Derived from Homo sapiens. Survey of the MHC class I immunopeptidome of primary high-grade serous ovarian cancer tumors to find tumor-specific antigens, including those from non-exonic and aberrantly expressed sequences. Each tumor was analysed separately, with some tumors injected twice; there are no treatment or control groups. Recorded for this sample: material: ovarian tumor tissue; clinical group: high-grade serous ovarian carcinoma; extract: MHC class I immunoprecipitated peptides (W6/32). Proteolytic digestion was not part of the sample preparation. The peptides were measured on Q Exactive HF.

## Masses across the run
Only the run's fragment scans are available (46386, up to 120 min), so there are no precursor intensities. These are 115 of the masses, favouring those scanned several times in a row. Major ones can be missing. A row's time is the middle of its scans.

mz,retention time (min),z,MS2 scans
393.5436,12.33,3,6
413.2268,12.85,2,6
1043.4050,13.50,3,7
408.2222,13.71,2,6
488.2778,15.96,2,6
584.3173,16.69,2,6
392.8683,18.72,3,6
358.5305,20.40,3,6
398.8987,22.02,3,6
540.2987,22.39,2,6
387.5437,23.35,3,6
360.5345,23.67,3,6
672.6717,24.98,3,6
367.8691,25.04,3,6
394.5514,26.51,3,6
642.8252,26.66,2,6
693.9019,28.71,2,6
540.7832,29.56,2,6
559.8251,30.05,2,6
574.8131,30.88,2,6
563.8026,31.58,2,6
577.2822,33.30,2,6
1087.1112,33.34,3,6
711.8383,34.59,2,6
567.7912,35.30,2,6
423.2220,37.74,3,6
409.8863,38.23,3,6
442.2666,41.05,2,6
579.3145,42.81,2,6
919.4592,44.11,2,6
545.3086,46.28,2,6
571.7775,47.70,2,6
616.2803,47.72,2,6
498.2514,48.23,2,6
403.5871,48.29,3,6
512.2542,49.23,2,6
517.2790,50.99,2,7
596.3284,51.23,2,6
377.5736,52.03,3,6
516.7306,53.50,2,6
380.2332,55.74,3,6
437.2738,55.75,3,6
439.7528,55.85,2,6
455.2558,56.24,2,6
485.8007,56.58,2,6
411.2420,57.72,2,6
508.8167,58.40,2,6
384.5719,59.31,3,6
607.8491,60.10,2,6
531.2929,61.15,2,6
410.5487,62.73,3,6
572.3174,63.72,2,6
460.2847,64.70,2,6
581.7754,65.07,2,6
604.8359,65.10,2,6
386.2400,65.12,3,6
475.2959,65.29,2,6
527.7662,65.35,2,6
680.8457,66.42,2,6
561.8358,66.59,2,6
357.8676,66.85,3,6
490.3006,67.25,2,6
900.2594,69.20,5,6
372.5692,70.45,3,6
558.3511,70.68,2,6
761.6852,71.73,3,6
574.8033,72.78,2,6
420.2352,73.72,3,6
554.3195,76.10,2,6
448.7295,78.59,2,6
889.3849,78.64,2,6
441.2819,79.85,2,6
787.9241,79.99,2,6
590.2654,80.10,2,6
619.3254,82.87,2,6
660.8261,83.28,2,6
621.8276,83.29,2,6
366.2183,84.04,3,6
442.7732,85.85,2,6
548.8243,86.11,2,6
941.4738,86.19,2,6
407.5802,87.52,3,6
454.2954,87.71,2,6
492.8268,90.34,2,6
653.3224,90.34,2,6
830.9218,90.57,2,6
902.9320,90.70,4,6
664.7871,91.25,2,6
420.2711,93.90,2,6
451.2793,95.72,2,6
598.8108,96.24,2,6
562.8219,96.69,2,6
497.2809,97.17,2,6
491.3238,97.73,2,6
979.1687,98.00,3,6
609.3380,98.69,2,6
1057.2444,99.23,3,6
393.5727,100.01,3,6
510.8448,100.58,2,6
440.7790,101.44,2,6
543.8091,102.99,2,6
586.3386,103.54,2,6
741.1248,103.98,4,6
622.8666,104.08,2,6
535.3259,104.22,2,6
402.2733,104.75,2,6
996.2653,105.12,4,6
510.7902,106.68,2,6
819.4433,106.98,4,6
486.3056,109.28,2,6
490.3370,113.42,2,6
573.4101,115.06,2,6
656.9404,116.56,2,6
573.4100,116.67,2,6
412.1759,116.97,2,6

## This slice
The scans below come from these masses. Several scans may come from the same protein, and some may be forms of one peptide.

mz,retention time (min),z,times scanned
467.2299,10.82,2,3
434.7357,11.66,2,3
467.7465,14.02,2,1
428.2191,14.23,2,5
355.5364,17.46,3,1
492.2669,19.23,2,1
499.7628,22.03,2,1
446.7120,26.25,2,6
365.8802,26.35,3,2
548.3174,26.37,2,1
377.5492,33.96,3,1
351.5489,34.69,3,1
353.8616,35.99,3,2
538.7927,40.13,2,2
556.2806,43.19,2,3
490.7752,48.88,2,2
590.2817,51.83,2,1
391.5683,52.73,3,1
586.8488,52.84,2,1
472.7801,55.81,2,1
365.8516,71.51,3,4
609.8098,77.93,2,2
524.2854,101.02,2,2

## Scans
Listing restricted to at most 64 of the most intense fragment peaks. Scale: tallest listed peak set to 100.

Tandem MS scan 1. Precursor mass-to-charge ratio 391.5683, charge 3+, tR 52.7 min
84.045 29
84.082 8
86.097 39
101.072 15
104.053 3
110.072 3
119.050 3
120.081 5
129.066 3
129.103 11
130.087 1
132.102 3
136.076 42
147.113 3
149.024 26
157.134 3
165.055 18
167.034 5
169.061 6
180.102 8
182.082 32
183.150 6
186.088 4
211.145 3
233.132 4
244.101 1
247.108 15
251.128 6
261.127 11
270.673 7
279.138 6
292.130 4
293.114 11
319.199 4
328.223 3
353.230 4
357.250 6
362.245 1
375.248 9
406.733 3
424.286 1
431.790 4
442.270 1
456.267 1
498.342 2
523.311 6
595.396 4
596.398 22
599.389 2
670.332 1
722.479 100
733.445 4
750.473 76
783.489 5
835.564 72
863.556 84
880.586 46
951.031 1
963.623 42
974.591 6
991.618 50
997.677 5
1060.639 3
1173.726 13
Top candidate: RVRQPILQY (99%)
Matched peaks: 722.48 -> a6, 863.56 -> b7, 750.47 -> b6, 835.56 -> a7, 991.62 -> b8, 963.62 -> a8, 136.08 -> imm. Y, 86.10 -> imm. L/I, 182.08 -> y1, 84.05 -> imm. Q-NH3, 101.07 -> imm. Q, 293.11 -> y2-NH3, 270.67 -> b4 2+, 523.31 -> b4-NH3, 974.59 -> b8-NH3, 319.20 -> b5 2+, 733.45 -> b6-NH3, 292.13 -> y2-H2O

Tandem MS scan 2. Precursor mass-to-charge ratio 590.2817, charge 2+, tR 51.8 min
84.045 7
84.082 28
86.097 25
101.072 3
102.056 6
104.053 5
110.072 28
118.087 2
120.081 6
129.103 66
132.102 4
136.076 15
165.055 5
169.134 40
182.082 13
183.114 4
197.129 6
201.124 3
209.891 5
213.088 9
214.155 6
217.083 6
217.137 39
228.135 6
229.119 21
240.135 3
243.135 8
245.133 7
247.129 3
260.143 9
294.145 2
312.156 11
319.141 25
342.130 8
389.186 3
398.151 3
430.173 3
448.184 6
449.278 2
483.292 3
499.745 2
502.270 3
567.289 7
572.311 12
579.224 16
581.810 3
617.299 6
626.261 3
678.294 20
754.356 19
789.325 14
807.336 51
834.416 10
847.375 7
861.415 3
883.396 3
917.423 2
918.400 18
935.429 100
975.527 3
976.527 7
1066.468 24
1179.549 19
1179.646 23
Top candidate: LMKEVMEHY (99%)
Matched peaks: 935.43 -> y7, 807.34 -> y6, 217.14 -> a2, 84.08 -> imm. K-NH3, 110.07 -> imm. H, 319.14 -> y2, 86.10 -> imm. L/I, 1066.47 -> y8, 229.12 -> internal EV, 678.29 -> y5, 1179.55 -> p, 918.40 -> y7-NH3, 579.22 -> y4, 136.08 -> imm. Y, 789.33 -> y6-H2O, 182.08 -> y1, 260.14 -> internal MK, 84.05 -> imm. E-H2O, 245.13 -> b2, 102.06 -> imm. E, 448.18 -> y3, 104.05 -> imm. M, 502.27 -> b4, 430.17 -> y3-H2O, 201.12 -> internal EV-CO, 398.15 -> internal MEH, 861.42 -> b7, 389.19 -> internal MKE, 499.75 -> b8 2+, 917.42 -> y7-H2O

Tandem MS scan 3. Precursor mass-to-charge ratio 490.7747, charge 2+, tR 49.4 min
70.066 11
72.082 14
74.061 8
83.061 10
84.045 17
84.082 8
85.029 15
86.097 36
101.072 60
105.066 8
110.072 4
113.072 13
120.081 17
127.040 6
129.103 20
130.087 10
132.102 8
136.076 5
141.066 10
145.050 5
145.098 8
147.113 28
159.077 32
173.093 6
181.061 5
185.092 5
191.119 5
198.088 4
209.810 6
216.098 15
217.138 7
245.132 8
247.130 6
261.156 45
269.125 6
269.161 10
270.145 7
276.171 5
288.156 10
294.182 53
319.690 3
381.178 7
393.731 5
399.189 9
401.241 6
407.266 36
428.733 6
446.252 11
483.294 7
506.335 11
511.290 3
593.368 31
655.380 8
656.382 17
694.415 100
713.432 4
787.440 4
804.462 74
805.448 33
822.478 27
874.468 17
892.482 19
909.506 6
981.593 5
Top candidate: ASQTSVIFK (99%)
Matched peaks: 694.42 -> y6, 804.46 -> y7-H2O, 101.07 -> imm. Q, 294.18 -> y2, 407.27 -> y3, 86.10 -> imm. L/I, 805.45 -> y7-NH3, 159.08 -> b2, 593.37 -> y5, 147.11 -> y1, 822.48 -> y7, 129.10 -> y1-H2O, 892.48 -> y8-NH3, 120.08 -> imm. F, 84.05 -> imm. Q-NH3, 216.10 -> internal SQ, 72.08 -> imm. V, 506.34 -> y4, 446.25 -> y8-H2O 2+, 130.09 -> y1-NH3, 288.16 -> internal TSV, 141.07 -> b2-H2O, 74.06 -> imm. T, 84.08 -> imm. K-NH3, 270.15 -> internal TSV-H2O, 269.13 -> b3-H2O, 401.24 -> internal TSVI, 909.51 -> y8, 276.17 -> y2-H2O, 198.09 -> internal SQ-H2O

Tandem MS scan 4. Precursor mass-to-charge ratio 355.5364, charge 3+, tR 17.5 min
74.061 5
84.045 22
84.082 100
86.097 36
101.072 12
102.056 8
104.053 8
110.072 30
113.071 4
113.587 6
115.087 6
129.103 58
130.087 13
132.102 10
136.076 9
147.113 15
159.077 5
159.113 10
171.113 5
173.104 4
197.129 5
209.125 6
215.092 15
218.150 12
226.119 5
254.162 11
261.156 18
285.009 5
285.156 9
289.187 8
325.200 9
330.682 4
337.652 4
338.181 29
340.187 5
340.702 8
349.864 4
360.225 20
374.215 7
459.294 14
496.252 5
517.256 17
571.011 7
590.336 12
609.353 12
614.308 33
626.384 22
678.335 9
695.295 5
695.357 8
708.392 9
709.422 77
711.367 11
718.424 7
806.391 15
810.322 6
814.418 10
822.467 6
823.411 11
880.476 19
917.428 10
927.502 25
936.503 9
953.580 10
Top candidate: KSMKMVAAAK (90%)
Matched peaks: 84.08 -> imm. K-NH3, 129.10 -> y1-H2O, 360.23 -> y4, 147.11 -> y1, 459.29 -> y5, 130.09 -> y1-NH3, 590.34 -> y6, 218.15 -> y2, 936.50 -> y9, 104.05 -> imm. M, 289.19 -> y3, 718.42 -> y7, 74.06 -> y1 2+, 349.86 -> p-NH3 3+

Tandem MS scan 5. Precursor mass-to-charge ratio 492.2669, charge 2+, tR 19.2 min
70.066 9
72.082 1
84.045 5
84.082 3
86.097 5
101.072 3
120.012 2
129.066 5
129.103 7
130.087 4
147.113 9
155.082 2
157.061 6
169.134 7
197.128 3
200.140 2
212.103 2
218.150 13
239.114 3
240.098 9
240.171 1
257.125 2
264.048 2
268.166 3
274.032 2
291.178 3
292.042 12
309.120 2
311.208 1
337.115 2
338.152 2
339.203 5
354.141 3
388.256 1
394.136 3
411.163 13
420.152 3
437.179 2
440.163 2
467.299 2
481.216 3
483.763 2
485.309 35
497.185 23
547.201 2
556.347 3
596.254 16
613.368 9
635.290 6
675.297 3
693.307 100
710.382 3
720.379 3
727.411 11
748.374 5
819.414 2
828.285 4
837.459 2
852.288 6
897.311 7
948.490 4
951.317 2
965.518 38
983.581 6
Top candidate: QQNGAPGIAK (99%)
Matched peaks: 485.31 -> y5, 218.15 -> y2, 411.16 -> b4-NH3, 727.41 -> y8, 70.07 -> imm. P, 147.11 -> y1, 240.10 -> b2-NH3, 613.37 -> y7, 129.10 -> y1-H2O, 635.29 -> b7-H2O, 748.37 -> b8-H2O, 84.05 -> imm. Q-NH3, 86.10 -> imm. L/I, 339.20 -> internal APGI, 130.09 -> y1-NH3, 481.22 -> b5-H2O, 556.35 -> y6, 101.07 -> a1, 268.17 -> internal PGI, 84.08 -> imm. K-NH3, 239.11 -> b2-H2O, 354.14 -> b3-NH3, 710.38 -> y8-NH3, 819.41 -> b9-H2O, 200.14 -> y2-H2O, 257.13 -> b2, 388.26 -> y4

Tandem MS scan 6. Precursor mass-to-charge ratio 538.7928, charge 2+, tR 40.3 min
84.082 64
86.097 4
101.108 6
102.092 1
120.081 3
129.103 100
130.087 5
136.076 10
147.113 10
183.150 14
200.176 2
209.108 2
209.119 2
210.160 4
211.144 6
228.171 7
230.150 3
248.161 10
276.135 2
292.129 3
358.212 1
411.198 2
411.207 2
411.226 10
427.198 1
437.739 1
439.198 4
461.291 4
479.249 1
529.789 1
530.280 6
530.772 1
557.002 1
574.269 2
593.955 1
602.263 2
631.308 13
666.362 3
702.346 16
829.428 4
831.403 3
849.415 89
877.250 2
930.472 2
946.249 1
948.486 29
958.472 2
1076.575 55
Top candidate: KVFAGYYTK (99%)
Matched peaks: 129.10 -> y1-H2O, 849.42 -> y7, 84.08 -> imm. K-NH3, 1076.58 -> p, 948.49 -> y8, 702.35 -> y6, 631.31 -> y5, 147.11 -> y1, 411.23 -> y3, 136.08 -> imm. Y, 248.16 -> y2, 228.17 -> b2, 530.28 -> p-NH3 2+, 211.14 -> b2-NH3, 101.11 -> a1, 130.09 -> y1-NH3, 829.43 -> b7, 439.20 -> internal FAGY, 210.16 -> b2-H2O, 666.36 -> b6, 292.13 -> internal AGY, 230.15 -> y2-H2O, 120.08 -> imm. F, 831.40 -> y7-H2O, 930.47 -> b8, 276.14 -> internal FAG, 200.18 -> a2, 529.79 -> p-H2O 2+, 358.21 -> b3-NH3

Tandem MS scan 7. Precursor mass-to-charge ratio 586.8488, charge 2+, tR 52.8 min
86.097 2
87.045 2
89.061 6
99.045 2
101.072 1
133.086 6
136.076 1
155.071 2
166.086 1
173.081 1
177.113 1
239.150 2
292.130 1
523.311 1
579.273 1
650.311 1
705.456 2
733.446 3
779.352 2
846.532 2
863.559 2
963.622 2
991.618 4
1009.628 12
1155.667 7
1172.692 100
Top candidate: RVRQPILQY (90%)
Matched peaks: 1172.69 -> p, 991.62 -> b8, 733.45 -> b6-NH3, 86.10 -> imm. L/I, 239.15 -> b2-NH3, 863.56 -> b7, 963.62 -> a8, 846.53 -> b7-NH3, 101.07 -> imm. Q, 136.08 -> imm. Y, 292.13 -> y2-H2O, 523.31 -> b4-NH3

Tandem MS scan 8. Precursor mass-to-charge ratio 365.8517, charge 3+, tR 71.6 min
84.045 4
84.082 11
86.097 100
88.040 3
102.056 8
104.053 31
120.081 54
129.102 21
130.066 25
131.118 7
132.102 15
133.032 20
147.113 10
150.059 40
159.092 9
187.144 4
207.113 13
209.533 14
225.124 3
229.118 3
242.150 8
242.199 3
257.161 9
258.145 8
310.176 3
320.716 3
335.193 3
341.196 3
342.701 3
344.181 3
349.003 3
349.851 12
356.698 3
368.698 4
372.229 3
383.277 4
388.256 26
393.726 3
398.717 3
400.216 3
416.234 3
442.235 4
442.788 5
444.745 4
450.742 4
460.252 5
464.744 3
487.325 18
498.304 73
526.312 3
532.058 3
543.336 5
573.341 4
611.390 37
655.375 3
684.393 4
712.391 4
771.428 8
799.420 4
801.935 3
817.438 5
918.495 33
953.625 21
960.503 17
Top candidate: SPRKGWSFM (99%)
Matched peaks: 120.08 -> imm. F, 150.06 -> y1, 104.05 -> imm. M, 84.08 -> imm. K-NH3, 159.09 -> imm. W, 771.43 -> a7, 712.39 -> b6, 684.39 -> a6, 799.42 -> b7, 400.22 -> b7 2+, 526.31 -> b5, 464.74 -> b8-H2O 2+, 341.20 -> b3, 356.70 -> b6 2+

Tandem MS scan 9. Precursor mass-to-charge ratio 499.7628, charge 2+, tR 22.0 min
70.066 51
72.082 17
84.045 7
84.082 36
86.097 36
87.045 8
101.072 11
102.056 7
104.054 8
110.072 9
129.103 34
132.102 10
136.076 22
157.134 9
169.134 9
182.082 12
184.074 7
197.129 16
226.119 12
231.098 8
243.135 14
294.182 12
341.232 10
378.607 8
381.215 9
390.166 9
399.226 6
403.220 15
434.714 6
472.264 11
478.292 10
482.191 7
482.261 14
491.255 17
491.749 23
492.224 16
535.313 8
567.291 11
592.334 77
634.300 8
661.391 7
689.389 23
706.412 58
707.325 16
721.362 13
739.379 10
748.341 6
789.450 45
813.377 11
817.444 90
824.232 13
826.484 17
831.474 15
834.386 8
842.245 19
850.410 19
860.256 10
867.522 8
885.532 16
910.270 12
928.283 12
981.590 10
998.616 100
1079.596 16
Top candidate: ALRHGGPQY (99%)
Matched peaks: 817.44 -> b8, 592.33 -> b6, 70.07 -> imm. P, 789.45 -> a8, 86.10 -> imm. L/I, 689.39 -> b7, 136.08 -> imm. Y, 491.26 -> p-NH3 2+, 182.08 -> y1, 101.07 -> imm. Q, 341.23 -> b3, 478.29 -> b4, 157.13 -> a2, 390.17 -> y3-NH3, 110.07 -> imm. H, 535.31 -> b5, 84.05 -> imm. Q-NH3, 661.39 -> a7

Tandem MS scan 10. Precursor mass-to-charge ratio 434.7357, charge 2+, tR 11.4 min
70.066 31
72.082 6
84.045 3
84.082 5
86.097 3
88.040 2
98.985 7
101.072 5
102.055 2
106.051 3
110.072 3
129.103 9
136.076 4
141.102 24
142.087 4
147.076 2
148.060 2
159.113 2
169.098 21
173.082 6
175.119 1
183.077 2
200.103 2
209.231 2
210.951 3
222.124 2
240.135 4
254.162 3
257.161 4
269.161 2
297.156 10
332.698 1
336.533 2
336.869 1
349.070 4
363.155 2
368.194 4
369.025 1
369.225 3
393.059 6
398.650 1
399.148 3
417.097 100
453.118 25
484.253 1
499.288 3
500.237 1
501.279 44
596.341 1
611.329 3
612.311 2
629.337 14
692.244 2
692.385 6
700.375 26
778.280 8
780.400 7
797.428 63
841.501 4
Top candidate: APAQPRAAS (99%)
Matched peaks: 797.43 -> y8, 501.28 -> y5, 70.07 -> imm. P, 700.38 -> y7, 141.10 -> a2, 169.10 -> b2, 629.34 -> y6, 297.16 -> internal PAQ, 780.40 -> y8-NH3, 692.39 -> b7, 101.07 -> imm. Q, 240.14 -> b3, 368.19 -> b4, 84.05 -> imm. Q-NH3, 611.33 -> y6-H2O, 106.05 -> y1, 254.16 -> internal PR, 612.31 -> y6-NH3, 200.10 -> internal AQ, 222.12 -> b3-H2O, 88.04 -> y1-H2O, 484.25 -> y5-NH3

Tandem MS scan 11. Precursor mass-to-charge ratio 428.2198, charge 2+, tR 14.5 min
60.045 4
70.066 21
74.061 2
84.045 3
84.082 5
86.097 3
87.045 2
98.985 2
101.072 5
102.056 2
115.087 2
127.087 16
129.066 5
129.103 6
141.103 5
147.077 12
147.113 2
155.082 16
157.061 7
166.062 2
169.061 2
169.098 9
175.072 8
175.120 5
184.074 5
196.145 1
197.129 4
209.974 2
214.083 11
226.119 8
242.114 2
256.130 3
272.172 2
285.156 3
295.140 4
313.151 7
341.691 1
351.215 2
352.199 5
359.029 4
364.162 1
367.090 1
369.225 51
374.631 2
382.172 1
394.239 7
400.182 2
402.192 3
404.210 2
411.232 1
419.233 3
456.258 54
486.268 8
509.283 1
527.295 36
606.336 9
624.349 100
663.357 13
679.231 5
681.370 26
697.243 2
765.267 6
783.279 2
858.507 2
Top candidate: SSGPASPPR (99%)
Matched peaks: 624.35 -> y6, 456.26 -> y4, 369.23 -> y3, 527.30 -> y5, 681.37 -> y7, 70.07 -> imm. P, 127.09 -> internal GP-CO, 155.08 -> internal GP, 663.36 -> y7-H2O, 147.08 -> a2, 214.08 -> b3-H2O, 606.34 -> y6-H2O, 169.10 -> internal PA, 226.12 -> internal GPA, 175.07 -> b2, 157.06 -> b2-H2O, 313.15 -> internal SGPA, 175.12 -> y1, 141.10 -> internal PA-CO, 352.20 -> y3-NH3, 60.05 -> a1, 256.13 -> internal PAS, 242.11 -> internal SGP, 272.17 -> y2, 400.18 -> b5, 351.22 -> y3-H2O, 509.28 -> y5-H2O, 382.17 -> b5-H2O

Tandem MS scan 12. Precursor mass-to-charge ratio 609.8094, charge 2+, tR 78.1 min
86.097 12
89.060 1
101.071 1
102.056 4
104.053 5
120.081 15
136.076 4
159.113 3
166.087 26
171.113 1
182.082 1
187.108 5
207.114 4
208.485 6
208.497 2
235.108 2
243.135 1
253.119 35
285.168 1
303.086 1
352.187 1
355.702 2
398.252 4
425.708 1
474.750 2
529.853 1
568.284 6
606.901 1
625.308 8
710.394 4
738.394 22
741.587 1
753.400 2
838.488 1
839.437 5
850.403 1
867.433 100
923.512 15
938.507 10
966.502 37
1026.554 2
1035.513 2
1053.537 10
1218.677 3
Top candidate: RQGPEGLEVSF (99%)
Matched peaks: 867.43 -> b8, 966.50 -> b9, 253.12 -> y2, 166.09 -> y1, 738.39 -> b7, 120.08 -> imm. F, 86.10 -> imm. L/I, 1053.54 -> b10, 938.51 -> a9, 625.31 -> b6, 568.28 -> b5, 839.44 -> a8, 187.11 -> internal VS, 102.06 -> imm. E, 710.39 -> a7, 159.11 -> internal VS-CO, 235.11 -> y2-H2O, 474.75 -> b9-H2O 2+, 850.40 -> b8-NH3, 243.14 -> internal LE, 171.11 -> internal GL, 285.17 -> b2, 101.07 -> imm. Q, 425.71 -> b8-NH3 2+, 352.19 -> y3

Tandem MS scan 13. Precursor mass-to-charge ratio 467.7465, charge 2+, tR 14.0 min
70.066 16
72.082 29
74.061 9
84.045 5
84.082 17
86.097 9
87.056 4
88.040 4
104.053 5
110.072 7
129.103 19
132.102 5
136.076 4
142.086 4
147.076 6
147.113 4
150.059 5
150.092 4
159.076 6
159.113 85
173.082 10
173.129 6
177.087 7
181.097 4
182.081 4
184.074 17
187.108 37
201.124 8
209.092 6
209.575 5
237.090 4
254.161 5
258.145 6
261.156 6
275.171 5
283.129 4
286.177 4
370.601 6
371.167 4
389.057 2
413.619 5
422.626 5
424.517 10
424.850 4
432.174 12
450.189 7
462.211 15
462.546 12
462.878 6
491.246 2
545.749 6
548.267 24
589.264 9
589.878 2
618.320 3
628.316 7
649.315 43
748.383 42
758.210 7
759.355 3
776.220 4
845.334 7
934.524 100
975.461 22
Top candidate: SVVTGSEQK (99%)
Matched peaks: 159.11 -> a2, 649.32 -> y6, 748.38 -> y7, 187.11 -> b2, 72.08 -> imm. V, 548.27 -> y5, 129.10 -> y1-H2O, 84.08 -> imm. K-NH3, 74.06 -> imm. T, 258.15 -> y2-NH3, 275.17 -> y2, 84.05 -> imm. E-H2O, 286.18 -> b3, 147.11 -> y1, 491.25 -> y4

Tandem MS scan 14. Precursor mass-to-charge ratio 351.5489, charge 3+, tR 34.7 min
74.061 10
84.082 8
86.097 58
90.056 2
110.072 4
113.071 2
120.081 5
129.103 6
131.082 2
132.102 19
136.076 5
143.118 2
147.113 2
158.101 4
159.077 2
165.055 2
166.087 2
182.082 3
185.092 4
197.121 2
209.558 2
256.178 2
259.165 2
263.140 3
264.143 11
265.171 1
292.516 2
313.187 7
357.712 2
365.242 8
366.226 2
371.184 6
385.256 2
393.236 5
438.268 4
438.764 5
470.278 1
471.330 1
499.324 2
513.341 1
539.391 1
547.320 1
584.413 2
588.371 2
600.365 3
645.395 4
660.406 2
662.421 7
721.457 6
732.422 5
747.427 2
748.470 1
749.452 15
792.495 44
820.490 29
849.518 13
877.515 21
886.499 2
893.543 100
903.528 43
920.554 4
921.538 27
Top candidate: RVHLRSATL (99%)
Matched peaks: 893.54 -> a8, 86.10 -> imm. L/I, 792.50 -> a7, 903.53 -> b8-H2O, 820.49 -> b7, 921.54 -> b8, 132.10 -> y1, 749.45 -> b6, 74.06 -> imm. T, 365.24 -> a3, 662.42 -> b5, 721.46 -> a6, 393.24 -> b3, 732.42 -> b6-NH3, 645.40 -> b5-NH3, 110.07 -> imm. H, 197.12 -> b3 2+, 159.08 -> internal SA, 366.23 -> b6-H2O 2+, 256.18 -> b2, 131.08 -> internal SA-CO, 660.41 -> y6, 547.32 -> y5

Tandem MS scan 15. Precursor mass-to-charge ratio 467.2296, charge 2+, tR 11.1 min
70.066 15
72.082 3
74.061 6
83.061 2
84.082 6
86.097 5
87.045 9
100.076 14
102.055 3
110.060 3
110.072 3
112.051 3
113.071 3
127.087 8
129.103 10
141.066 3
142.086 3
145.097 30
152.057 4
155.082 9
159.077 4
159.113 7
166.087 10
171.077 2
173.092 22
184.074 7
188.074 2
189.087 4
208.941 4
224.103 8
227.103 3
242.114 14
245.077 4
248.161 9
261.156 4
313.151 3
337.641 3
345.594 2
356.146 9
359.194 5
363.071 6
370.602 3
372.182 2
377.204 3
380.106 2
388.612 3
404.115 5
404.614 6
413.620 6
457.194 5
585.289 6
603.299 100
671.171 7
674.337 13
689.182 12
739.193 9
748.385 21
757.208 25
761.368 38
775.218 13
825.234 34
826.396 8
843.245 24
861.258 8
Top candidate: ATSAPEETK (99%)
Matched peaks: 603.30 -> y5, 761.37 -> y7, 145.10 -> a2, 173.09 -> b2, 70.07 -> imm. P, 242.11 -> b3-H2O, 674.34 -> y6, 129.10 -> y1-H2O, 248.16 -> y2, 356.15 -> internal PEE, 155.08 -> b2-H2O, 84.08 -> imm. K-NH3, 74.06 -> imm. T, 585.29 -> y5-H2O, 457.19 -> internal PEET, 359.19 -> y3-H2O, 159.08 -> internal SA, 189.09 -> internal TS, 227.10 -> internal PE, 377.20 -> y3, 313.15 -> b4-H2O, 141.07 -> internal SA-H2O, 102.06 -> imm. E, 171.08 -> internal TS-H2O, 372.18 -> y7-H2O 2+

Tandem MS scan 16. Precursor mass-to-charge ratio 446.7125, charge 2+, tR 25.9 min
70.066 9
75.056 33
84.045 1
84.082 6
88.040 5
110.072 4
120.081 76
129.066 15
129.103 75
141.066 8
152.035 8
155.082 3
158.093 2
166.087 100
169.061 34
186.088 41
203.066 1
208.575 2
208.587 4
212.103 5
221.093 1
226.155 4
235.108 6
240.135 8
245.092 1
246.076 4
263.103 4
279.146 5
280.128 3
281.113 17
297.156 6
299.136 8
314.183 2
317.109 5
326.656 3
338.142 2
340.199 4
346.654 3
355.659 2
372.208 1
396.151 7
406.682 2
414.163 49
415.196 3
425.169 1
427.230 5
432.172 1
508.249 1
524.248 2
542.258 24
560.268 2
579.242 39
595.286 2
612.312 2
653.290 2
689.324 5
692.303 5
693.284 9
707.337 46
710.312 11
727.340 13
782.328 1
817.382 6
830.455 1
Top candidate: GQKPGGSDF (99%)
Matched peaks: 166.09 -> y1, 120.08 -> imm. F, 414.16 -> internal PGGSD, 707.34 -> y7, 186.09 -> b2, 579.24 -> y6, 169.06 -> b2-NH3, 281.11 -> y2, 727.34 -> b8, 710.31 -> b8-NH3, 70.07 -> imm. P, 299.14 -> internal PGGS, 84.08 -> imm. K-NH3, 817.38 -> y8-H2O, 297.16 -> b3-NH3, 88.04 -> imm. D, 212.10 -> internal PGG, 317.11 -> internal GGSD, 689.32 -> y7-H2O, 226.16 -> internal KP, 340.20 -> internal KPGG, 263.10 -> y2-H2O, 155.08 -> internal PG, 595.29 -> b7-NH3, 612.31 -> b7, 314.18 -> b3, 355.66 -> b8-NH3 2+, 158.09 -> a2, 84.05 -> imm. Q-NH3, 203.07 -> internal SD, 508.25 -> b6-NH3, 425.17 -> y4

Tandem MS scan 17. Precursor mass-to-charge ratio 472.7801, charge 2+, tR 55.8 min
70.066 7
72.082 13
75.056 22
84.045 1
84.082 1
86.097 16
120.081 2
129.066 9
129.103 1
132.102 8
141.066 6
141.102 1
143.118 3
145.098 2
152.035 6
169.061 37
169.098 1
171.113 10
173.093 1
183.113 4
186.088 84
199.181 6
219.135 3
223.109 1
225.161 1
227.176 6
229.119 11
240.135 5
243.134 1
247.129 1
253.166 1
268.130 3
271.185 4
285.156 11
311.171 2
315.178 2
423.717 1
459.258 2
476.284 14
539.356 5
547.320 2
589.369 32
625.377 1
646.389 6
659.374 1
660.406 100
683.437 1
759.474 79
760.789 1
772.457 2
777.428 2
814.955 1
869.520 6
Top candidate: GQVALRTSL (99%)
Matched peaks: 660.41 -> y6, 186.09 -> b2, 759.47 -> y7, 169.06 -> b2-NH3, 589.37 -> y5, 86.10 -> imm. L/I, 476.28 -> y4, 72.08 -> imm. V, 285.16 -> b3, 171.11 -> internal VA, 132.10 -> y1, 869.52 -> y8-H2O, 143.12 -> internal VA-CO, 268.13 -> b3-NH3, 219.14 -> y2, 459.26 -> y4-NH3, 84.05 -> imm. Q-NH3, 625.38 -> b6

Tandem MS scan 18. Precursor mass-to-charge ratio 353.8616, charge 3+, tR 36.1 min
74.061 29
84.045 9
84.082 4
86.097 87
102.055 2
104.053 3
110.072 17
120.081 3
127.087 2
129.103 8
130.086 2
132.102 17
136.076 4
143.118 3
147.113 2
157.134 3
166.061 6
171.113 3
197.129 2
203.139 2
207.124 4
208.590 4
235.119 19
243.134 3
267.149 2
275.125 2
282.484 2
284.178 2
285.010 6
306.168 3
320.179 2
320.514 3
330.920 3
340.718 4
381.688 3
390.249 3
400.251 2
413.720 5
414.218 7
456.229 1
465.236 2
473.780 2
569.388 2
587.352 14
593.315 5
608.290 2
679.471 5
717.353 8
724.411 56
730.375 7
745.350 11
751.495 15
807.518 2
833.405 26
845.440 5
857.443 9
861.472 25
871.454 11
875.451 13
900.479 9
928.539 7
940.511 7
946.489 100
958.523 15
Top candidate: no peptide assigned

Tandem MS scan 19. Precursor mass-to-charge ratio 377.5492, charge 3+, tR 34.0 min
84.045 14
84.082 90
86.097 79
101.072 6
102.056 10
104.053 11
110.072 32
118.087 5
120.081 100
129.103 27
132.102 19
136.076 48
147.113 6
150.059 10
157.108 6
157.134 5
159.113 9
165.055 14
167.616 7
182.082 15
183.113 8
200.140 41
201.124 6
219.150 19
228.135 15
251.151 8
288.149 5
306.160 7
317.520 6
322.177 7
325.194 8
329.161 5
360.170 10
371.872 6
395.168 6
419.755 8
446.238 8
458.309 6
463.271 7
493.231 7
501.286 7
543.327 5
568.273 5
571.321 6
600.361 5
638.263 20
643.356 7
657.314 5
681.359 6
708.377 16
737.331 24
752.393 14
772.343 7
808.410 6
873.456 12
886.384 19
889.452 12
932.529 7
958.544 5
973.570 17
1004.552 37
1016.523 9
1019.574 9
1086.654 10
Top candidate: KLHALRTEY (98%)
Matched peaks: 84.08 -> imm. K-NH3, 86.10 -> imm. L/I, 136.08 -> imm. Y, 110.07 -> imm. H, 182.08 -> y1, 752.39 -> y6, 84.05 -> imm. E-H2O, 889.45 -> y7, 102.06 -> imm. E, 932.53 -> b8-NH3, 681.36 -> y5, 371.87 -> p-NH3 3+, 568.27 -> y4

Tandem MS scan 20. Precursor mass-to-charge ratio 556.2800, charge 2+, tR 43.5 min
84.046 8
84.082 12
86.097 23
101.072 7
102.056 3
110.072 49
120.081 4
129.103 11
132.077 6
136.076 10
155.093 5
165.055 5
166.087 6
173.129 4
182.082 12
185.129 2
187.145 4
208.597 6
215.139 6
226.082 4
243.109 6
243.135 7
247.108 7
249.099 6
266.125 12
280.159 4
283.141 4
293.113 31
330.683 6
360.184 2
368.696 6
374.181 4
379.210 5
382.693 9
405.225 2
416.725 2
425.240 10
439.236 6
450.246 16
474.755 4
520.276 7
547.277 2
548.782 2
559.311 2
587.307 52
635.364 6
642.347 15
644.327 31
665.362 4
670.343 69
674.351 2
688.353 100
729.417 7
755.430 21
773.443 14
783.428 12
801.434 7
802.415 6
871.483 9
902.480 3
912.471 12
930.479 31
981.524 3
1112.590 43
Top candidate: HQAIHTIEY (99%)
Matched peaks: 688.35 -> b6, 670.34 -> b6-H2O, 587.31 -> b5, 110.07 -> imm. H, 293.11 -> y2-H2O, 930.48 -> b8, 86.10 -> imm. L/I, 450.25 -> b4, 773.44 -> a7, 783.43 -> b7-H2O, 266.13 -> b2, 912.47 -> b8-H2O, 182.08 -> y1, 136.08 -> imm. Y, 84.05 -> imm. E-H2O, 243.14 -> internal IE, 801.43 -> b7, 101.07 -> imm. Q, 215.14 -> internal TI, 249.10 -> b2-NH3, 187.15 -> internal TI-CO, 102.06 -> imm. E, 902.48 -> a8, 185.13 -> internal AI, 559.31 -> a5, 547.28 -> p-H2O 2+

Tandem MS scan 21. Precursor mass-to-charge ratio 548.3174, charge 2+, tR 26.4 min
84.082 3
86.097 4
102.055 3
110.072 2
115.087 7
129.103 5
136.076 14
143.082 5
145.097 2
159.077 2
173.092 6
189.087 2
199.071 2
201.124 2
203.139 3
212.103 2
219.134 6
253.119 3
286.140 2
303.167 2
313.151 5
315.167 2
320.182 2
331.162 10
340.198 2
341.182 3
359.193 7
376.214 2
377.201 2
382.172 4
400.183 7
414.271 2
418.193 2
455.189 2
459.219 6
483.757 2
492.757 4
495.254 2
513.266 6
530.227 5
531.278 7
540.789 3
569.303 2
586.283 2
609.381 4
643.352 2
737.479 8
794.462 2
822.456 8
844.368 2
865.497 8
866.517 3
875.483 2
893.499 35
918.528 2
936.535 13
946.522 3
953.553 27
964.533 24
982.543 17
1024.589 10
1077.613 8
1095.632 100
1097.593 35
Top candidate: AASEKRLHAL (99%)
Matched peaks: 1095.63 -> p, 893.50 -> b8, 953.55 -> y8, 964.53 -> b9, 936.54 -> y8-NH3, 1024.59 -> y9, 737.48 -> y6, 865.50 -> a8, 115.09 -> a2, 143.08 -> b2, 609.38 -> y5, 86.10 -> imm. L/I, 946.52 -> b9-H2O, 203.14 -> y2, 102.06 -> imm. E, 866.52 -> y7, 84.08 -> imm. K-NH3, 875.48 -> b8-H2O, 110.07 -> imm. H, 643.35 -> b6, 340.20 -> y3, 212.10 -> b3-H2O

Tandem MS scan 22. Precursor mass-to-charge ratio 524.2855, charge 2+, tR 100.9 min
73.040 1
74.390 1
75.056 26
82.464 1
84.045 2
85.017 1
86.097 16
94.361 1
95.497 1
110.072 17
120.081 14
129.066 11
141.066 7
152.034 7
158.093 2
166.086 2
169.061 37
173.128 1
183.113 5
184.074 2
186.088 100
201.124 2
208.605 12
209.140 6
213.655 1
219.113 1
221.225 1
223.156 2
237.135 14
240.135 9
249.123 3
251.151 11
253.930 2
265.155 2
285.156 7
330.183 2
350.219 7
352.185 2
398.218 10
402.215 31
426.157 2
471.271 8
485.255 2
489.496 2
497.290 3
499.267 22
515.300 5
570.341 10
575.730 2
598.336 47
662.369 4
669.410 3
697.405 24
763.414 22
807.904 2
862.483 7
Top candidate: GQVTFLHVF (99%)
Matched peaks: 186.09 -> b2, 169.06 -> b2-NH3, 402.22 -> y3, 499.27 -> internal TFLH, 763.41 -> y6, 110.07 -> imm. H, 86.10 -> imm. L/I, 237.14 -> internal HV, 120.08 -> imm. F, 251.15 -> internal LH, 398.22 -> internal FLH, 350.22 -> internal LHV, 285.16 -> b3, 862.48 -> y7, 209.14 -> internal HV-CO, 515.30 -> y4, 183.11 -> internal VT-H2O, 662.37 -> y5, 249.12 -> internal TF, 497.29 -> y4-H2O, 158.09 -> a2, 166.09 -> y1, 265.16 -> y2, 84.05 -> imm. Q-NH3, 201.12 -> internal VT, 223.16 -> internal LH-CO, 173.13 -> internal VT-CO

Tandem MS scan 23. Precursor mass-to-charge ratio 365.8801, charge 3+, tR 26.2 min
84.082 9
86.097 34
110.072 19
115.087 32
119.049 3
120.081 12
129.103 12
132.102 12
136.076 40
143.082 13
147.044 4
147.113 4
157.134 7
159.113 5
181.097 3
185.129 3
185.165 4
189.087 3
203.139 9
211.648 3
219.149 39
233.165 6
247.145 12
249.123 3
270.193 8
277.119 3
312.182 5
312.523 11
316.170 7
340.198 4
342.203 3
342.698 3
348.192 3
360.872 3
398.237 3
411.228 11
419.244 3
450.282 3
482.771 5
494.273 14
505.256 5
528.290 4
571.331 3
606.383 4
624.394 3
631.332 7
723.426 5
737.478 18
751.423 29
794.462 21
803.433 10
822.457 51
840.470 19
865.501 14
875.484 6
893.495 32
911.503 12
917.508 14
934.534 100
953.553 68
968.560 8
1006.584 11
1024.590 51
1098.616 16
Same neutral mass as scan 21, at another charge and at about the same time. Shared peaks include scan 21's b2, b8, y2, y3, y6, y8 and y9.
Top candidate: AASEKRLHAL (99%)
Matched peaks: 953.55 -> y8, 1024.59 -> y9, 86.10 -> imm. L/I, 115.09 -> a2, 893.50 -> b8, 110.07 -> imm. H, 737.48 -> y6, 865.50 -> a8, 143.08 -> b2, 132.10 -> y1, 1006.58 -> y9-H2O, 203.14 -> y2, 84.08 -> imm. K-NH3, 875.48 -> b8-H2O, 482.77 -> b9 2+, 340.20 -> y3, 342.20 -> y9 3+, 185.13 -> y2-H2O

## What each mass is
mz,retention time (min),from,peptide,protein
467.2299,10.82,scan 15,ATSAPEETK,AQR
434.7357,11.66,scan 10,APAQPRAAS,CTSF (or a close relative)
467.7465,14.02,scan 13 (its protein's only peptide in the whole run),SVVTGSEQK,CEP131 (rests on one peptide)
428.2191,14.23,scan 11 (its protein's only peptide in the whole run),SSGPASPPR,KMT2B (rests on one peptide)
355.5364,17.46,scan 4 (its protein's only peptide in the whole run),KSMKMVAAAK,ATP5F1C (rests on one peptide)
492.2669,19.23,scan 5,QQNGAPGIAK,ELOVL1
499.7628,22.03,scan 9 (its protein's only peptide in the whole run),ALRHGGPQY,PTGES (rests on one peptide)
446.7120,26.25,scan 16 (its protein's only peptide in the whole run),GQKPGGSDF,ENSA (or a close relative) (rests on one peptide)
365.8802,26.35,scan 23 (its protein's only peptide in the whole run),AASEKRLHAL,TMEM129 (rests on one peptide)
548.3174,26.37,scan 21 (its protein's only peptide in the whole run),AASEKRLHAL,TMEM129 (rests on one peptide)
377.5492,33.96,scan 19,KLHALRTEY,HAUS7
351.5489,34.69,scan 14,RVHLRSATL,RNASEH2C
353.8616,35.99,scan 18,no label,-
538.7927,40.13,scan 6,KVFAGYYTK,PLOD2
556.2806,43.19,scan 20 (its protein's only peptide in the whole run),HQAIHTIEY,ATP6V0A1 (or a close relative) (rests on one peptide)
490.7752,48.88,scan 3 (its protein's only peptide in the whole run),ASQTSVIFK,BNC1 (rests on one peptide)
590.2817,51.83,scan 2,LMKEVMEHY,PLOD2
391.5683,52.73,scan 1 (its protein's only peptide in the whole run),RVRQPILQY,BEX1 (or a close relative) (rests on one peptide)
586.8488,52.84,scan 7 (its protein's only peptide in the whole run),RVRQPILQY,BEX1 (or a close relative) (rests on one peptide)
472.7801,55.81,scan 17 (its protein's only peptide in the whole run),GQVALRTSL,NCSTN (rests on one peptide)
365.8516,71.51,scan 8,SPRKGWSFM,PLOD2
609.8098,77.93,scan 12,RQGPEGLEVSF,RNASEH2C
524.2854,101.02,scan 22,GQVTFLHVF,ELOVL1

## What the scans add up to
- Scans 2, 6 and 8: 3 peptides of Procollagen-lysine,2-oxoglutarate 5-dioxygenase 2 (PLOD2, O00469). These scans cover residues 92-100, 636-644 and 701-709 of its 737 residues.
- Scans 5 and 22: 2 peptides of Very long chain fatty acid elongase 1 (ELOVL1, Q9BW60). These scans cover residues 135-143 and 266-275 of its 279 residues.
- Scans 12 and 14: 2 peptides of Ribonuclease H2 subunit C (RNASEH2C, Q8TDP1). These scans cover residues 13-21 and 53-63 of its 164 residues.